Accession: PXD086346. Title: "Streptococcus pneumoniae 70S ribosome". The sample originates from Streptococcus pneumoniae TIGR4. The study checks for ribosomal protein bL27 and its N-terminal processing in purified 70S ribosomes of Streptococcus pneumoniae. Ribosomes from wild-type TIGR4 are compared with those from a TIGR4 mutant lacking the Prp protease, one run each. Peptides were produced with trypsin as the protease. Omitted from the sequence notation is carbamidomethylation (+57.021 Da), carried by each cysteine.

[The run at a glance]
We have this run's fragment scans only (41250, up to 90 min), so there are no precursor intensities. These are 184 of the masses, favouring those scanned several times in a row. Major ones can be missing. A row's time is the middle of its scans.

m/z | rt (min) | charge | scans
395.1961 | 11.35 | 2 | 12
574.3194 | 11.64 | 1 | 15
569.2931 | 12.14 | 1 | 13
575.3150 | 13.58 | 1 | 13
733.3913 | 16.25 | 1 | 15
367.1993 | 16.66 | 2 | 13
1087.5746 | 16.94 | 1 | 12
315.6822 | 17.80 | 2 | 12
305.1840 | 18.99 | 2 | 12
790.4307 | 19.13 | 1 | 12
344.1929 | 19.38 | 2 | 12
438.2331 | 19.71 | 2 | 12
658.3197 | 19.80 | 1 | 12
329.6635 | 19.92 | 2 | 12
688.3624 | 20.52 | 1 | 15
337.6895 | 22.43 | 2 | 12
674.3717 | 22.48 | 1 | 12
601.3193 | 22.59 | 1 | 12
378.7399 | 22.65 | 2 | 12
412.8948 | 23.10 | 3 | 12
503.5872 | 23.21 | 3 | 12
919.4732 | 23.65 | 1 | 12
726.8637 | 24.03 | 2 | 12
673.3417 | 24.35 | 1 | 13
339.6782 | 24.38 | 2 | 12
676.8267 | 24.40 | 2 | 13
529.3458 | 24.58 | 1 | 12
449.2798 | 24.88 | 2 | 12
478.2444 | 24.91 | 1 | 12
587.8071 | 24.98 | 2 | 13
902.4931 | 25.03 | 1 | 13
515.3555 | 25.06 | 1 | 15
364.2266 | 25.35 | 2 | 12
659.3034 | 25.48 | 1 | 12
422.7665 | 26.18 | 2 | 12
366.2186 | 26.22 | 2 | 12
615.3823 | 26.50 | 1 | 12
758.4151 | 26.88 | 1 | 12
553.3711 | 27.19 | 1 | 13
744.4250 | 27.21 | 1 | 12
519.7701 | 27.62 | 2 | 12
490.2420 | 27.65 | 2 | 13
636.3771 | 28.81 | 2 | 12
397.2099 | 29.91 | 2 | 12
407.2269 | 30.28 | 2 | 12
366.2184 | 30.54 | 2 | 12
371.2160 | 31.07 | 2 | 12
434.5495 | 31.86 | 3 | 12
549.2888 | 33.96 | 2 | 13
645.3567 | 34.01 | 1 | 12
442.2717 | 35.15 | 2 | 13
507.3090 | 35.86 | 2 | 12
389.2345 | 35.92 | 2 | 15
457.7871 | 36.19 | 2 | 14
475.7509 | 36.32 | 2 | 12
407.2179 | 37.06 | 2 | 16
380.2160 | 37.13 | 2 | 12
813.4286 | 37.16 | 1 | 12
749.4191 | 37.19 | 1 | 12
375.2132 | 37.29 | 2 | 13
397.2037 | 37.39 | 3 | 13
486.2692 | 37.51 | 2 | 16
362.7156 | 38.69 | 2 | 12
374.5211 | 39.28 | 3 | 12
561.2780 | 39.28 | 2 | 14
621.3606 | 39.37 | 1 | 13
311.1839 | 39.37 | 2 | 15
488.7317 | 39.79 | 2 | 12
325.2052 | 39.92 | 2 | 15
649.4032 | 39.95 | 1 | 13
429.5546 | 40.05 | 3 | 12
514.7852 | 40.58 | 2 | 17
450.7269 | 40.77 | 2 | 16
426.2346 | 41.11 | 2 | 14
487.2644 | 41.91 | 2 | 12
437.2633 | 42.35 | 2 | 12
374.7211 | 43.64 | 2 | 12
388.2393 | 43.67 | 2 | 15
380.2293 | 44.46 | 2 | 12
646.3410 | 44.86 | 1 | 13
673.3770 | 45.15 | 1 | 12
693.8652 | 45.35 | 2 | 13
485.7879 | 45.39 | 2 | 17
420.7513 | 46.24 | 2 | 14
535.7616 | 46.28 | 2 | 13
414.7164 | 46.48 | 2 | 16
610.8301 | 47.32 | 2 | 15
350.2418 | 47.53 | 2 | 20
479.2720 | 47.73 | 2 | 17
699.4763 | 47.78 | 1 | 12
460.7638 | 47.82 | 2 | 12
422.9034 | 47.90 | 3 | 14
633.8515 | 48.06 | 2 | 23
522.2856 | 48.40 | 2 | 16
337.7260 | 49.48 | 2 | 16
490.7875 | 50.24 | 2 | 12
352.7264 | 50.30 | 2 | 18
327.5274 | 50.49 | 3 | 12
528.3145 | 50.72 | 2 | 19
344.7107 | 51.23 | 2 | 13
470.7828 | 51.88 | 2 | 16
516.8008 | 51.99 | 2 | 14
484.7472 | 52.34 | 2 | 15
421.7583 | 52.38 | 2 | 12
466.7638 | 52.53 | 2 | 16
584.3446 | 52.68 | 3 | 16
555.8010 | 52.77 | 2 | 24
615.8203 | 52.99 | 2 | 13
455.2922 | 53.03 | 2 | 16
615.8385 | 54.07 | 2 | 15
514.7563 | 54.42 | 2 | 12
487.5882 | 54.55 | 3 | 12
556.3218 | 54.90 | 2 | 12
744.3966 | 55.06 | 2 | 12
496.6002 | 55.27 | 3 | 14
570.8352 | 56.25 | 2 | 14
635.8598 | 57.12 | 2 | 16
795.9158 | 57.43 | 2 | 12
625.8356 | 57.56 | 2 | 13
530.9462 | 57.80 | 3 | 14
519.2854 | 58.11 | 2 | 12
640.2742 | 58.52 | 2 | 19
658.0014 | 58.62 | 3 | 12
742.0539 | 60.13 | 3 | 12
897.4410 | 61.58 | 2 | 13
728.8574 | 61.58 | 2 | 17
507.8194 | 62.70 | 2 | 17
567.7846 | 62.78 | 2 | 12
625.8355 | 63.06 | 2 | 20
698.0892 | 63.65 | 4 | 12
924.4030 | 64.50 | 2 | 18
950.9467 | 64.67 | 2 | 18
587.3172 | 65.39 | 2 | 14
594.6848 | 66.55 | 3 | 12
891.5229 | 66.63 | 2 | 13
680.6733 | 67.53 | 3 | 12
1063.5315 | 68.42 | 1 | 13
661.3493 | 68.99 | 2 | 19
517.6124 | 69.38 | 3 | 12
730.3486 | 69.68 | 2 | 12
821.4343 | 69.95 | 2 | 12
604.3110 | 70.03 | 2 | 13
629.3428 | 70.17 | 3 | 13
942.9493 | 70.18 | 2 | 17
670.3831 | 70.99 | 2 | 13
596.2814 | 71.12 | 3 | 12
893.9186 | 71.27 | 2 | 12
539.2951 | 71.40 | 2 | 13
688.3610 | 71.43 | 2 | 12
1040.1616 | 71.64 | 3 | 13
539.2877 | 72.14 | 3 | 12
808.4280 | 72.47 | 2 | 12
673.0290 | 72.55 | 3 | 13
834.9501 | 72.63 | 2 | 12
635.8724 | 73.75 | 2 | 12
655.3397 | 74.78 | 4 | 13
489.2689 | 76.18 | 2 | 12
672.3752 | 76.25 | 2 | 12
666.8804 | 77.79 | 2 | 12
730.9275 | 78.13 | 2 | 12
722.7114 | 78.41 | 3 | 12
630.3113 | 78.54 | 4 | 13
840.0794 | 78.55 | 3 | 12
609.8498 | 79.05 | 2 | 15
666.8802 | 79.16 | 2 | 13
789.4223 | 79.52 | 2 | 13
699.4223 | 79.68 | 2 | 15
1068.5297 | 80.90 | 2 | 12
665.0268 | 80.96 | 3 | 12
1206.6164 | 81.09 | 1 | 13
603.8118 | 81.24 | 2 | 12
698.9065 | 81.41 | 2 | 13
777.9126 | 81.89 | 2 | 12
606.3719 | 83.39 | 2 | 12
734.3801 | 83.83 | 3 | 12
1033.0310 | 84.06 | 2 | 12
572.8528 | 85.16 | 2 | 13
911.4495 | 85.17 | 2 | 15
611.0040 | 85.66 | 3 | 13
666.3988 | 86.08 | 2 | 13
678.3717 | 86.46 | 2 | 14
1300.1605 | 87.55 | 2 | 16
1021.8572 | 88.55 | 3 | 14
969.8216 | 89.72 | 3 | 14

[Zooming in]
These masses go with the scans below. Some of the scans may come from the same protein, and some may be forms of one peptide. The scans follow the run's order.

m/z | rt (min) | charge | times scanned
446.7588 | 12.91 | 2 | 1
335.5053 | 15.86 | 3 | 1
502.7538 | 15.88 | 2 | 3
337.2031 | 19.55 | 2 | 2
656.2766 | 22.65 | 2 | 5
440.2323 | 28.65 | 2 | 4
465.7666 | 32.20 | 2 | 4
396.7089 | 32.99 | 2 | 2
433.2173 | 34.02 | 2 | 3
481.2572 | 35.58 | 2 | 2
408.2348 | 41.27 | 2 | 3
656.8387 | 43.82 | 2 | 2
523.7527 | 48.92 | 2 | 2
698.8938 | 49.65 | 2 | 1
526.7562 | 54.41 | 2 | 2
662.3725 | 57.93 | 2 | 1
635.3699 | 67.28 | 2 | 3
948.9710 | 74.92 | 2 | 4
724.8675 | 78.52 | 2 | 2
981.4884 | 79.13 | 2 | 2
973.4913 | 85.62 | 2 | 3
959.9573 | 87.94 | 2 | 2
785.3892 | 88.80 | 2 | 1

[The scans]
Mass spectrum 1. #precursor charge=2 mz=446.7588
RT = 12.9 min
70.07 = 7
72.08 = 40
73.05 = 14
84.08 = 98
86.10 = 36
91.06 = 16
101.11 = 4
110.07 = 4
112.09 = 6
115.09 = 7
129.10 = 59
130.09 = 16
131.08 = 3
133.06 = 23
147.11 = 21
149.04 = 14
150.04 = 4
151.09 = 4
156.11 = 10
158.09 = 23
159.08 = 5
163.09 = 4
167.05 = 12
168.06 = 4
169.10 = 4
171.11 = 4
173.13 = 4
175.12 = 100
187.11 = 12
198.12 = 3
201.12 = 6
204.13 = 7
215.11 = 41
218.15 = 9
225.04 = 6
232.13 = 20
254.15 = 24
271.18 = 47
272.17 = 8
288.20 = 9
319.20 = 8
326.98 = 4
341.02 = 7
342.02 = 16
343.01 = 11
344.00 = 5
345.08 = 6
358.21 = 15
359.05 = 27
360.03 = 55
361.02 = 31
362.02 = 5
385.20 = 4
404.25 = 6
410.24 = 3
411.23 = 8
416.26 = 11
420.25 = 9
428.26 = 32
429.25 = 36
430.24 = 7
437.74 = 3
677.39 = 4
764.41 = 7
Interpreted peaks: [(147.11, "y1+"), (218.15, "y2+"), (319.20, "y3+"), (420.25, "y4+"), (677.39, "y7+"), (764.41, "y8+"), (129.10, "y1-H2O+"), (201.12, "y2-NH3+"), (198.12, "b2-H2O+"), (101.11, "a1+"), (84.08, "immonium K-NH3"), (86.10, "immonium L/I")]
Putative peptide: KSSGITTAK
Confidence in the match: 0.90

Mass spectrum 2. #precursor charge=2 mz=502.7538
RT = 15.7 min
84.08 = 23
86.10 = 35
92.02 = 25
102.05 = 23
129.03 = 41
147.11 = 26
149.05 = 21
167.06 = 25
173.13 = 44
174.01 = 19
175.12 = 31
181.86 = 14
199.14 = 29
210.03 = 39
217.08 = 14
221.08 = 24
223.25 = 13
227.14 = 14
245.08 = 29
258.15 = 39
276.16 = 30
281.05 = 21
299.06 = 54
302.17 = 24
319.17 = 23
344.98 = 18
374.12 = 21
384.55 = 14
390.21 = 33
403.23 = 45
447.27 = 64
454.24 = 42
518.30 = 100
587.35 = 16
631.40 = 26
Interpreted peaks: [(147.11, "y1+"), (447.27, "y4+"), (518.30, "y5+"), (245.08, "b2+"), (374.12, "b3+"), (102.05, "a1+"), (217.08, "a2+"), (84.08, "immonium K-NH3"), (86.10, "immonium L/I")]
Putative peptide: EDELAGSRK
Confidence in the match: 0.95

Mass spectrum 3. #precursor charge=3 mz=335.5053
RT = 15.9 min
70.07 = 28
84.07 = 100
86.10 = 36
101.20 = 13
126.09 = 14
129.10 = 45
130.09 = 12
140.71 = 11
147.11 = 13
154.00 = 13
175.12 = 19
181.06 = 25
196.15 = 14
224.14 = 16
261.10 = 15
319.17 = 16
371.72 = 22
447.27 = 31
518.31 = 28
The same neutral mass as scan 2, in a different charge state and at about the same time. The peaks in common include that scan's y1+, y4+ and y5+.
Interpreted peaks: [(147.11, "y1+"), (447.27, "y4+"), (224.14, "y4++"), (518.31, "y5+"), (129.10, "y1-H2O+"), (130.09, "y1-NH3+"), (371.72, "y7-H2O++"), (86.10, "immonium L/I")]
Putative peptide: EDELAGSRK
Confidence in the match: 0.90

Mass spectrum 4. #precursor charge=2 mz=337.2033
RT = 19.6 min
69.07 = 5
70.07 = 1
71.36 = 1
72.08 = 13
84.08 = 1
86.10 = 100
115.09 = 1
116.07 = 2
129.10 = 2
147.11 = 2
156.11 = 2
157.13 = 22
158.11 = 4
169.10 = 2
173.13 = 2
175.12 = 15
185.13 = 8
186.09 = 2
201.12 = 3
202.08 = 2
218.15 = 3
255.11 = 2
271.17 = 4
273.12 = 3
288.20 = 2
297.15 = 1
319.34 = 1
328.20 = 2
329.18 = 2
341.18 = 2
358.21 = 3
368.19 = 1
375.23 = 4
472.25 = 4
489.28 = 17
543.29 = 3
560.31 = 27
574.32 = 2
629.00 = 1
Interpreted peaks: nothing assigned
Putative peptide: unassigned

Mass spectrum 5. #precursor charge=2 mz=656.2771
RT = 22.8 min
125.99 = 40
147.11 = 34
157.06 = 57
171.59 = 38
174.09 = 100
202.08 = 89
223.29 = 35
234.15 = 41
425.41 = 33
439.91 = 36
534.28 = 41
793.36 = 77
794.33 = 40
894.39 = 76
Interpreted peaks: [(147.11, "y1+"), (234.15, "y2+"), (534.28, "y4+"), (793.36, "y7+"), (894.39, "y8+"), (202.08, "b2+"), (174.09, "a2+")]
Putative peptide: NSSETSGDNWSK
Confidence in the match: 0.99

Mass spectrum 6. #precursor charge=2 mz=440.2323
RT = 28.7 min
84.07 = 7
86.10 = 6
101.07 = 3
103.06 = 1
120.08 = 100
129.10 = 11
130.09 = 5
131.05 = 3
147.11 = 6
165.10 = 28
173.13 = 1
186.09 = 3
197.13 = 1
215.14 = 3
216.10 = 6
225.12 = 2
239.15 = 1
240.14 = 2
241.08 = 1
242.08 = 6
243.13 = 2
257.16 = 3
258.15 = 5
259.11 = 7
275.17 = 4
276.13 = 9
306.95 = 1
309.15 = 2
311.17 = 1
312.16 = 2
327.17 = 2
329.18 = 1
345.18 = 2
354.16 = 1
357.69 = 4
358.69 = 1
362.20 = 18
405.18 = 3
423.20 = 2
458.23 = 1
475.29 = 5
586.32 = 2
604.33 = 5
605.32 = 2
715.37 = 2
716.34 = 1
Interpreted peaks: [(147.11, "y1+"), (275.17, "y2+"), (362.20, "y3+"), (475.29, "y4+"), (604.33, "y5+"), (276.13, "b2+"), (405.18, "b3+"), (257.16, "y2-H2O+"), (345.18, "y3-NH3+"), (586.32, "y5-H2O+"), (715.37, "y6-NH3+"), (357.69, "y6-H2O++"), (259.11, "b2-NH3+"), (215.14, "EI-CO internal"), (216.10, "SQ internal"), (225.12, "EI-H2O internal"), (243.13, "EI internal"), (311.17, "ISQ-H2O internal"), (329.18, "ISQ internal"), (86.10, "immonium L/I"), (101.07, "immonium Q"), (120.08, "immonium F")]
Putative peptide: FQEISQK
Confidence in the match: 0.99

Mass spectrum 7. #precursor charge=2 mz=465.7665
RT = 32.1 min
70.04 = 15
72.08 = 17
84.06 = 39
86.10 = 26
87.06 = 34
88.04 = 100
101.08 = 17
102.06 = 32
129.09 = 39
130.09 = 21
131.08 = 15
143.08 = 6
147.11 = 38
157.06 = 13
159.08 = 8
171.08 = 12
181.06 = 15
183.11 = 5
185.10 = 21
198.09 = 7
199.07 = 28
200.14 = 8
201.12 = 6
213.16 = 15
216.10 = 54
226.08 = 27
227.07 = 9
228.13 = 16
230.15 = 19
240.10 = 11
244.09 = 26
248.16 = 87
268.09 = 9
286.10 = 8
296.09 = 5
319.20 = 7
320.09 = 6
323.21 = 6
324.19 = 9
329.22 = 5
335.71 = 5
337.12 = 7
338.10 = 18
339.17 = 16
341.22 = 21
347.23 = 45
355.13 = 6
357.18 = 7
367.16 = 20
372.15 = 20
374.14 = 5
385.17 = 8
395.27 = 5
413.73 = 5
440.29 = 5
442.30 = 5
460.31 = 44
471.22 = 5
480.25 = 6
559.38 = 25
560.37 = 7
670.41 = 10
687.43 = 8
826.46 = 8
Interpreted peaks: [(147.11, "y1+"), (248.16, "y2+"), (347.23, "y3+"), (460.31, "y4+"), (559.38, "y5+"), (687.43, "y6+"), (244.09, "b2+"), (372.15, "b3+"), (471.22, "b4+"), (130.09, "y1-NH3+"), (230.15, "y2-H2O+"), (329.22, "y3-H2O+"), (442.30, "y4-H2O+"), (670.41, "y6-NH3+"), (335.71, "y6-NH3++"), (226.08, "b2-H2O+"), (227.07, "b2-NH3+"), (355.13, "b3-NH3+"), (87.06, "a1+"), (216.10, "a2+"), (183.11, "VT-H2O internal"), (200.14, "QV-CO internal"), (201.12, "VT internal"), (213.16, "VL internal"), (228.13, "QV internal"), (341.22, "QVL internal"), (72.08, "immonium V"), (86.10, "immonium L/I"), (102.06, "immonium E")]
Putative peptide: NEQVLVTK
Confidence in the match: 0.99

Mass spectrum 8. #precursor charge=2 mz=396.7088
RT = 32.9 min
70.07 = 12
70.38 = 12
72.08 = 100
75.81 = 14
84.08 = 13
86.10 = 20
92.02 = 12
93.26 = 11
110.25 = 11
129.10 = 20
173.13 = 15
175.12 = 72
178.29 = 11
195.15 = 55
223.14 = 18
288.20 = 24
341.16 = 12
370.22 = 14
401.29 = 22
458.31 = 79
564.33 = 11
Interpreted peaks: nothing assigned
Putative peptide: no reliable match

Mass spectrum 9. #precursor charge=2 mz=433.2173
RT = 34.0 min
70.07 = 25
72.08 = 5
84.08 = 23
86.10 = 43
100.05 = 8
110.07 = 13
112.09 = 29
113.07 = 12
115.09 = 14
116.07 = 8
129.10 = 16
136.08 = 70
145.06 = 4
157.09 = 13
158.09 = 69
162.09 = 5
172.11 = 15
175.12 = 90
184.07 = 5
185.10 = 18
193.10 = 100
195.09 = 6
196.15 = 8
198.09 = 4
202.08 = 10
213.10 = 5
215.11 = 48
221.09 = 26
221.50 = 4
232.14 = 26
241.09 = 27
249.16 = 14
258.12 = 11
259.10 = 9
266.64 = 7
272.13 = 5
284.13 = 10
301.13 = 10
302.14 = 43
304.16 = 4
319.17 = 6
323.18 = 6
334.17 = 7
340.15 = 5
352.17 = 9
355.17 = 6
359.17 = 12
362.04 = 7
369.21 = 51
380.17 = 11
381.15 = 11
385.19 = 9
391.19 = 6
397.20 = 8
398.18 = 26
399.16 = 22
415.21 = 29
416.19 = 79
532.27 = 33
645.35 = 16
Interpreted peaks: nothing assigned
Putative peptide: no peptide assigned

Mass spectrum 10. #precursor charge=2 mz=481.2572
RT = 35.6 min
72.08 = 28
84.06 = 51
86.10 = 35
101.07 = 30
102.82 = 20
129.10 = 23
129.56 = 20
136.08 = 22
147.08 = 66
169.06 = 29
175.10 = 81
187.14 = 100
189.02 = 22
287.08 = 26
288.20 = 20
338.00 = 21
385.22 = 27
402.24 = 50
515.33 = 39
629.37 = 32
Interpreted peaks: [(402.24, "y3+"), (515.33, "y4+"), (629.37, "y5+"), (385.22, "y3-NH3+"), (147.08, "a2+"), (86.10, "immonium L/I")]
Putative peptide: SSGTNLNLR
Confidence in the match: 0.90

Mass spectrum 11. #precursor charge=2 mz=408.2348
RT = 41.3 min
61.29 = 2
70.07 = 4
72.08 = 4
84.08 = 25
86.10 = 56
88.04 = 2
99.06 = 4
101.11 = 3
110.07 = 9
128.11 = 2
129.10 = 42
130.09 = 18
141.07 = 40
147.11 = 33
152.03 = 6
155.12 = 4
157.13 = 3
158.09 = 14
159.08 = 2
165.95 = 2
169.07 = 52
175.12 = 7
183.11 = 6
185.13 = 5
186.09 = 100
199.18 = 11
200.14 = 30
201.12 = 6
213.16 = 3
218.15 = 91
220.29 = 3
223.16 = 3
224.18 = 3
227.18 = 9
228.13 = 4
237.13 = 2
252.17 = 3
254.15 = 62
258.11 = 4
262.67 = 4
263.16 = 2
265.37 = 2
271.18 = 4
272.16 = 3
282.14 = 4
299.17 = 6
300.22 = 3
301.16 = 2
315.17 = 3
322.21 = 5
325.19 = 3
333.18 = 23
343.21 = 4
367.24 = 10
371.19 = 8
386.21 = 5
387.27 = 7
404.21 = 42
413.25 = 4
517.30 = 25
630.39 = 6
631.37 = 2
Interpreted peaks: [(147.11, "y1+"), (218.15, "y2+"), (333.18, "y3+"), (404.21, "y4+"), (517.30, "y5+"), (630.39, "y6+"), (186.09, "b2+"), (299.17, "b3+"), (129.10, "y1-H2O+"), (130.09, "y1-NH3+"), (200.14, "y2-H2O+"), (201.12, "y2-NH3+"), (315.17, "y3-H2O+"), (386.21, "y4-H2O+"), (282.14, "b3-NH3+"), (158.09, "a2+"), (271.18, "a3+"), (157.13, "LA-CO internal"), (185.13, "LA internal"), (199.18, "IL-CO internal"), (227.18, "IL internal"), (258.11, "ADA internal"), (371.19, "LADA internal"), (86.10, "immonium L/I"), (88.04, "immonium D"), (101.11, "immonium K")]
Putative peptide: ANILADAK
Confidence in the match: 0.99

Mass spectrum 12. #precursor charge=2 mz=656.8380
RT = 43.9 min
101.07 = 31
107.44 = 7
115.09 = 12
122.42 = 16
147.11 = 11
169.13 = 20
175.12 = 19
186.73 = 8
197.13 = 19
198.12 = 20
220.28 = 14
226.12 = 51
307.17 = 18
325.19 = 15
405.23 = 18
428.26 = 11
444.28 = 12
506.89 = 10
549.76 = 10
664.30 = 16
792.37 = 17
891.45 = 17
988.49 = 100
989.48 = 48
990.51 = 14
Interpreted peaks: [(175.12, "y1+"), (405.23, "y3+"), (664.30, "y6+"), (792.37, "y7+"), (891.45, "y8+"), (988.49, "y9+"), (197.13, "b2+"), (325.19, "b3+"), (549.76, "y10-H2O++"), (307.17, "b3-H2O+"), (169.13, "a2+"), (198.12, "PQ-CO internal"), (226.12, "PQ internal"), (101.07, "immonium Q")]
Putative peptide: VPQPVQSGDMVR
Confidence in the match: 0.98

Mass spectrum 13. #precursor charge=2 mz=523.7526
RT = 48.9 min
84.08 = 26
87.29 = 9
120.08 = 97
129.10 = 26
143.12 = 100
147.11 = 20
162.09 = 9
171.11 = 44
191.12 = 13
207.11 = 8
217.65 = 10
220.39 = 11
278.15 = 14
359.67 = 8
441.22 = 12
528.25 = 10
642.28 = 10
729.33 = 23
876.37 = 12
Interpreted peaks: [(147.11, "y1+"), (278.15, "y2+"), (441.22, "y3+"), (528.25, "y4+"), (729.33, "y6+"), (876.37, "y7+"), (171.11, "b2+"), (129.10, "y1-H2O+"), (143.12, "a2+"), (84.08, "immonium K-NH3"), (120.08, "immonium F")]
Putative peptide: VAFSNSYMK
Confidence in the match: 0.99

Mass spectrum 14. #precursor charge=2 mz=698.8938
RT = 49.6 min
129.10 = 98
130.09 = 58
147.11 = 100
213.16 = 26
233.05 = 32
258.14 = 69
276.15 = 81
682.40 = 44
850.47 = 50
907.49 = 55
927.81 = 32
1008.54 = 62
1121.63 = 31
Interpreted peaks: [(147.11, "y1+"), (276.15, "y2+"), (682.40, "b6+"), (850.47, "b8+"), (907.49, "b9+"), (1008.54, "b10+"), (1121.63, "b11+"), (129.10, "y1-H2O+"), (130.09, "y1-NH3+"), (258.14, "y2-H2O+")]
Putative peptide: RPEVLSPAGTLEK
Confidence in the match: 0.99

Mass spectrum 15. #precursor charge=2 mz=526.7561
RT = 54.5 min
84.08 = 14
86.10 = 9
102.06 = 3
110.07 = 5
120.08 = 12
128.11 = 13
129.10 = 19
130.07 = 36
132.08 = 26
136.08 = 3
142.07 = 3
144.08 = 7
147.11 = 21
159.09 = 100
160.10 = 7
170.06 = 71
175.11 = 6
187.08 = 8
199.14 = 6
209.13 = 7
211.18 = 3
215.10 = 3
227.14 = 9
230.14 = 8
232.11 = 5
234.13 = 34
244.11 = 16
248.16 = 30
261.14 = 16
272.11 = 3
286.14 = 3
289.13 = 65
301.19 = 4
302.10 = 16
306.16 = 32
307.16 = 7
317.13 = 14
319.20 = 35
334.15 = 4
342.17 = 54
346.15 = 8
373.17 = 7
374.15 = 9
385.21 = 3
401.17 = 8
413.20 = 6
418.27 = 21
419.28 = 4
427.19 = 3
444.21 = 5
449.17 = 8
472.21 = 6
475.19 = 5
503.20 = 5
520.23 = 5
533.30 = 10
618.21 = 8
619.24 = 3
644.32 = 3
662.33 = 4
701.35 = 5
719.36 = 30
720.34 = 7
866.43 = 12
Interpreted peaks: [(147.11, "y1+"), (248.16, "y2+"), (418.27, "y4+"), (533.30, "y5+"), (662.33, "y6+"), (719.36, "y7+"), (866.43, "y8+"), (129.10, "y1-H2O+"), (301.19, "y3-H2O+"), (644.32, "y6-H2O+"), (701.35, "y7-H2O+"), (373.17, "b3-H2O+"), (306.16, "a2+"), (286.14, "DVA internal"), (302.10, "GED internal"), (401.17, "GEDV internal"), (449.17, "FGED internal"), (102.06, "immonium E"), (120.08, "immonium F"), (159.09, "immonium W")]
Putative peptide: WFGEDVATK
Confidence in the match: 0.99

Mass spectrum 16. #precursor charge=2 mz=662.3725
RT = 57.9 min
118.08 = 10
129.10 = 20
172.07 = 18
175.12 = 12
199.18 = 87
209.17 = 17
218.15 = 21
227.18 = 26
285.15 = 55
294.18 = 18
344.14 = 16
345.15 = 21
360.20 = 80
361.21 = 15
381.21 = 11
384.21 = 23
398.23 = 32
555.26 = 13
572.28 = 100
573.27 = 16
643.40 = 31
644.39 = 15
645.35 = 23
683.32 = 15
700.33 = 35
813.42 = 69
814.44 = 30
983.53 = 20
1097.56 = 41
Interpreted peaks: [(175.12, "y1+"), (360.20, "y3+"), (572.28, "y5+"), (700.33, "y6+"), (813.42, "y7+"), (983.53, "y9+"), (1097.56, "y10+"), (227.18, "b2+"), (398.23, "b4+"), (555.26, "y5-NH3+"), (683.32, "y6-NH3+"), (209.17, "b2-H2O+"), (381.21, "b4-NH3+"), (199.18, "a2+"), (172.07, "NG internal"), (285.15, "ING internal")]
Putative peptide: LINGLLQPDQGR
Confidence in the match: 0.99

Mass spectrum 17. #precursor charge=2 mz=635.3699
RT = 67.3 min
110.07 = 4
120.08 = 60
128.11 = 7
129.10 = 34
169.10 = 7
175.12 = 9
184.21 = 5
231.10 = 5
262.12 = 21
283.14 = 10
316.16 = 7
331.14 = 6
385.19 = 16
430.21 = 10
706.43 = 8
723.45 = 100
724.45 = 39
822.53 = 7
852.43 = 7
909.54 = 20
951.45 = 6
Interpreted peaks: [(175.12, "y1+"), (723.45, "y7+"), (822.53, "y8+"), (909.54, "y9+"), (262.12, "b3+"), (706.43, "y7-NH3+"), (430.21, "b5-H2O+"), (120.08, "immonium F")]
Putative peptide: GGFVSVPPVIAAR
Confidence in the match: 0.90

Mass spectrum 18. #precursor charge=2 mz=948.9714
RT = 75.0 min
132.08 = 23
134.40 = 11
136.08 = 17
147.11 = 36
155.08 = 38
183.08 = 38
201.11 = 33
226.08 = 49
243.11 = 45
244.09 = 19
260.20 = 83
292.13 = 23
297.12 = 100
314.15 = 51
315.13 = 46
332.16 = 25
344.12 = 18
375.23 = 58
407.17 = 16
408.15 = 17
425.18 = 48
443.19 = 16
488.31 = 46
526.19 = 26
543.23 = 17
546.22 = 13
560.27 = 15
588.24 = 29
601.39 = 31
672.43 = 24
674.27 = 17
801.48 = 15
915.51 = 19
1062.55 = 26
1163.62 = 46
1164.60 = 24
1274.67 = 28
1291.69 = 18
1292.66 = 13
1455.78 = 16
Interpreted peaks: [(147.11, "y1+"), (260.20, "y2+"), (375.23, "y3+"), (488.31, "y4+"), (601.39, "y5+"), (672.43, "y6+"), (801.48, "y7+"), (915.51, "y8+"), (1163.62, "y10+"), (1291.69, "y11+"), (315.13, "b3+"), (443.19, "b4+"), (1274.67, "y11-NH3+"), (183.08, "b2-H2O+"), (297.12, "b3-H2O+"), (425.18, "b4-H2O+"), (588.24, "b5-H2O+"), (226.08, "NE-H2O internal"), (243.11, "NQ internal"), (244.09, "NE internal"), (314.15, "ANQ internal"), (136.08, "immonium Y")]
Putative peptide: EANQYQTFNEALIDLK
Confidence in the match: 0.98

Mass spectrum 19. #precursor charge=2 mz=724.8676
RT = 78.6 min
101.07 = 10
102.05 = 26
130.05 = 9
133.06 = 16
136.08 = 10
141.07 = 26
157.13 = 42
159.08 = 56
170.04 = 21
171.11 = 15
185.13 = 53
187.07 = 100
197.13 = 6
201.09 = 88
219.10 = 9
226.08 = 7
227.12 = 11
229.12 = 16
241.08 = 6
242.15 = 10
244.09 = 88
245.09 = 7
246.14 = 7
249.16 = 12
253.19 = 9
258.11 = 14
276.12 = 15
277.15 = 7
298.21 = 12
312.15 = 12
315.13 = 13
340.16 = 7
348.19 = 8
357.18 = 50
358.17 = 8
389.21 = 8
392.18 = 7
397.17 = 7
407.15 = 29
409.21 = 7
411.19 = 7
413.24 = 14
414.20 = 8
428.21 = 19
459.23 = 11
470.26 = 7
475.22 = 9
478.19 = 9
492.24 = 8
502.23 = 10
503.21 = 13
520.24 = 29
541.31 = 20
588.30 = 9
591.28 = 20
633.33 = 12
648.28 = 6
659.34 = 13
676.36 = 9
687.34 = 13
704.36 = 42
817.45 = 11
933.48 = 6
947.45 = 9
Interpreted peaks: [(219.10, "y2+"), (276.12, "y3+"), (389.21, "y4+"), (185.13, "b2+"), (298.21, "b3+"), (413.24, "b4+"), (704.36, "b6+"), (817.45, "b7+"), (201.09, "y2-H2O+"), (258.11, "y3-H2O+"), (687.34, "b6-NH3+"), (157.13, "a2+"), (357.18, "IDQ internal"), (392.18, "YID internal"), (407.15, "DQY internal"), (428.21, "QLGE internal"), (520.24, "IDQY internal"), (101.07, "immonium Q"), (102.05, "immonium E"), (136.08, "immonium Y")]
Putative peptide: ALIDQYIDQLGEA
Confidence in the match: 0.99

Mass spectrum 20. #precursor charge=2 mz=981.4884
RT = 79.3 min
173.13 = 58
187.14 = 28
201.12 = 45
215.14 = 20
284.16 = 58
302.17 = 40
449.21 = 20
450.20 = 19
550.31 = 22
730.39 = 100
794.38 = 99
Interpreted peaks: [(550.31, "y5+"), (794.38, "y7+"), (201.12, "b2+"), (302.17, "b3+"), (730.39, "y7-CH4SO+"), (284.16, "b3-H2O+"), (173.13, "a2+"), (187.14, "IT-CO internal"), (215.14, "IT internal")]
Putative peptide: SITIGFDSTFVPM[Oxidation]GFAQK
Confidence in the match: 0.60

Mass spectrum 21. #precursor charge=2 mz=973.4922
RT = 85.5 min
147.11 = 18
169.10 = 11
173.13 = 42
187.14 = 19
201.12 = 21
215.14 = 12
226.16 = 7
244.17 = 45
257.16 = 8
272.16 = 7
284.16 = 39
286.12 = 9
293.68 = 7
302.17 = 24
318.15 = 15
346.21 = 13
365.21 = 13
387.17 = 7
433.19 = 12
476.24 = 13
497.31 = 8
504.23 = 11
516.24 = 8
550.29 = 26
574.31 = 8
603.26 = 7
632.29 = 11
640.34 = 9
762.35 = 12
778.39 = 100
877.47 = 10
Interpreted peaks: [(147.11, "y1+"), (346.21, "y3+"), (550.29, "y5+"), (778.39, "y7+"), (877.47, "y8+"), (201.12, "b2+"), (302.17, "b3+"), (257.16, "y2-H2O+"), (284.16, "b3-H2O+"), (173.13, "a2+"), (187.14, "IT-CO internal"), (215.14, "IT internal"), (286.12, "PMG internal"), (433.19, "PMGF internal"), (504.23, "PMGFA internal")]
Putative peptide: SITIGFDSTFVPMGFAQK
Confidence in the match: 0.90

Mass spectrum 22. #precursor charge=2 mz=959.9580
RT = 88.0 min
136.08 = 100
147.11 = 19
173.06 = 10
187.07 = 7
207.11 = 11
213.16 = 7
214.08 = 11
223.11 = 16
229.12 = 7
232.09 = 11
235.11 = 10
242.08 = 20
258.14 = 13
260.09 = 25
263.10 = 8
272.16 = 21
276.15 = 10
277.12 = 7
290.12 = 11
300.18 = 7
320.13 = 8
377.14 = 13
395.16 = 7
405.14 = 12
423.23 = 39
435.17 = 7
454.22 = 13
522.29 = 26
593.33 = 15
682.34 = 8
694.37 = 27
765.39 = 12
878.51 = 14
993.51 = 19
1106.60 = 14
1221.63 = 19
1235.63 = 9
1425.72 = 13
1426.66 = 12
Interpreted peaks: [(147.11, "y1+"), (276.15, "y2+"), (423.23, "y3+"), (522.29, "y4+"), (593.33, "y5+"), (694.37, "y6+"), (878.51, "y8+"), (993.51, "y9+"), (1106.60, "y10+"), (1221.63, "y11+"), (1425.72, "y13+"), (173.06, "b2+"), (260.09, "b3+"), (258.14, "y2-H2O+"), (242.08, "b3-H2O+"), (405.14, "b4-H2O+"), (232.09, "a3+"), (207.11, "YA-CO internal"), (229.12, "DI internal"), (235.11, "YA internal"), (263.10, "FD internal"), (272.16, "TAV internal"), (277.12, "FE internal"), (320.13, "GFD internal"), (136.08, "immonium Y")]
Putative peptide: DGSYAGFDIDLATAVFEK
Confidence in the match: 0.99

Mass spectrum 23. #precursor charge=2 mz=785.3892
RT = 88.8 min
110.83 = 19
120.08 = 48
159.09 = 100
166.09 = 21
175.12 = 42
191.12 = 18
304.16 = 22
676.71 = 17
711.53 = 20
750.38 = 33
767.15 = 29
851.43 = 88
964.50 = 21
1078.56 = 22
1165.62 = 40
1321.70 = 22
Interpreted peaks: [(175.12, "y1+"), (304.16, "y2+"), (750.38, "y6+"), (851.43, "y7+"), (964.50, "y8+"), (1078.56, "y9+"), (191.12, "a2+"), (120.08, "immonium F"), (159.09, "immonium W")]
Putative peptide: FAWSNITGIFEER
Confidence in the match: 0.99

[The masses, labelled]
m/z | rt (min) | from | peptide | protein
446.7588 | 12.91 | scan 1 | KSSGITTAK | aatB
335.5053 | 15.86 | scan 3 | EDELAGSRK | atpF
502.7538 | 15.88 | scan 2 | EDELAGSRK | atpF
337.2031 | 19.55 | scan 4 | unlabelled | -
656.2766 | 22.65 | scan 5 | NSSETSGDNWSK | aatB
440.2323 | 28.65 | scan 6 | FQEISQK | aatB
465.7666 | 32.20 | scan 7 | NEQVLVTK | aatB
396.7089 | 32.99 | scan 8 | unlabelled | -
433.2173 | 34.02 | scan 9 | unlabelled | -
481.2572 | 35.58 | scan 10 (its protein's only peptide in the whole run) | SSGTNLNLR | ABC transporter, permease protein (A0A0H2US56) (rests on one peptide)
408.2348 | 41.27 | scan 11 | ANILADAK | atpF
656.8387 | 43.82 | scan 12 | VPQPVQSGDMVR | Peptidase, U32 family (A0A0H2UQL3)
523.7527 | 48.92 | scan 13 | VAFSNSYMK | aatB
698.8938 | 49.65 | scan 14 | RPEVLSPAGTLEK | Peptidase, U32 family (A0A0H2UQL3)
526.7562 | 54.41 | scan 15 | WFGEDVATK | aatB
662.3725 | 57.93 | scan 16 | LINGLLQPDQGR | ABC transporter, ATP-binding protein (A0A0H2UR55)
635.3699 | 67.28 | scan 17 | GGFVSVPPVIAAR | murG
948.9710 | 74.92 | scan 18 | EANQYQTFNEALIDLK | aatB
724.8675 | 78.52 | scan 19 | ALIDQYIDQLGEA | atpF
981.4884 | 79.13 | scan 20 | SITIGFDSTFVPM[Oxidation]GFAQK (uncertain) | aatB, if the peptide is right
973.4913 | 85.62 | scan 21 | SITIGFDSTFVPMGFAQK | aatB
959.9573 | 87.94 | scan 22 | DGSYAGFDIDLATAVFEK | aatB
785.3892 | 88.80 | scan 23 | FAWSNITGIFEER | atpF

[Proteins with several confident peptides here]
- Scans 1, 5, 6, 7, 13, 15, 18, 21 and 22: 9 peptides of Amino acid ABC transporter, amino acid-binding protein (aatB, A0A0H2UQY7). These scans cover residues 23-34, 40-75, 116-141, 175-190 and 257-272 of its 278 residues. Scan 20 may belong here too.
- Scans 2, 3, 11, 19 and 23: 4 peptides of ATP synthase subunit b (atpF, P0A2Z2). These scans cover residues 29-41, 67-75, 93-100 and 152-164 of its 164 residues.
- Scans 12 and 14: 2 peptides of Peptidase, U32 family (SP_1429, A0A0H2UQL3). These scans cover residues 7-19 and 396-407 of its 428 residues.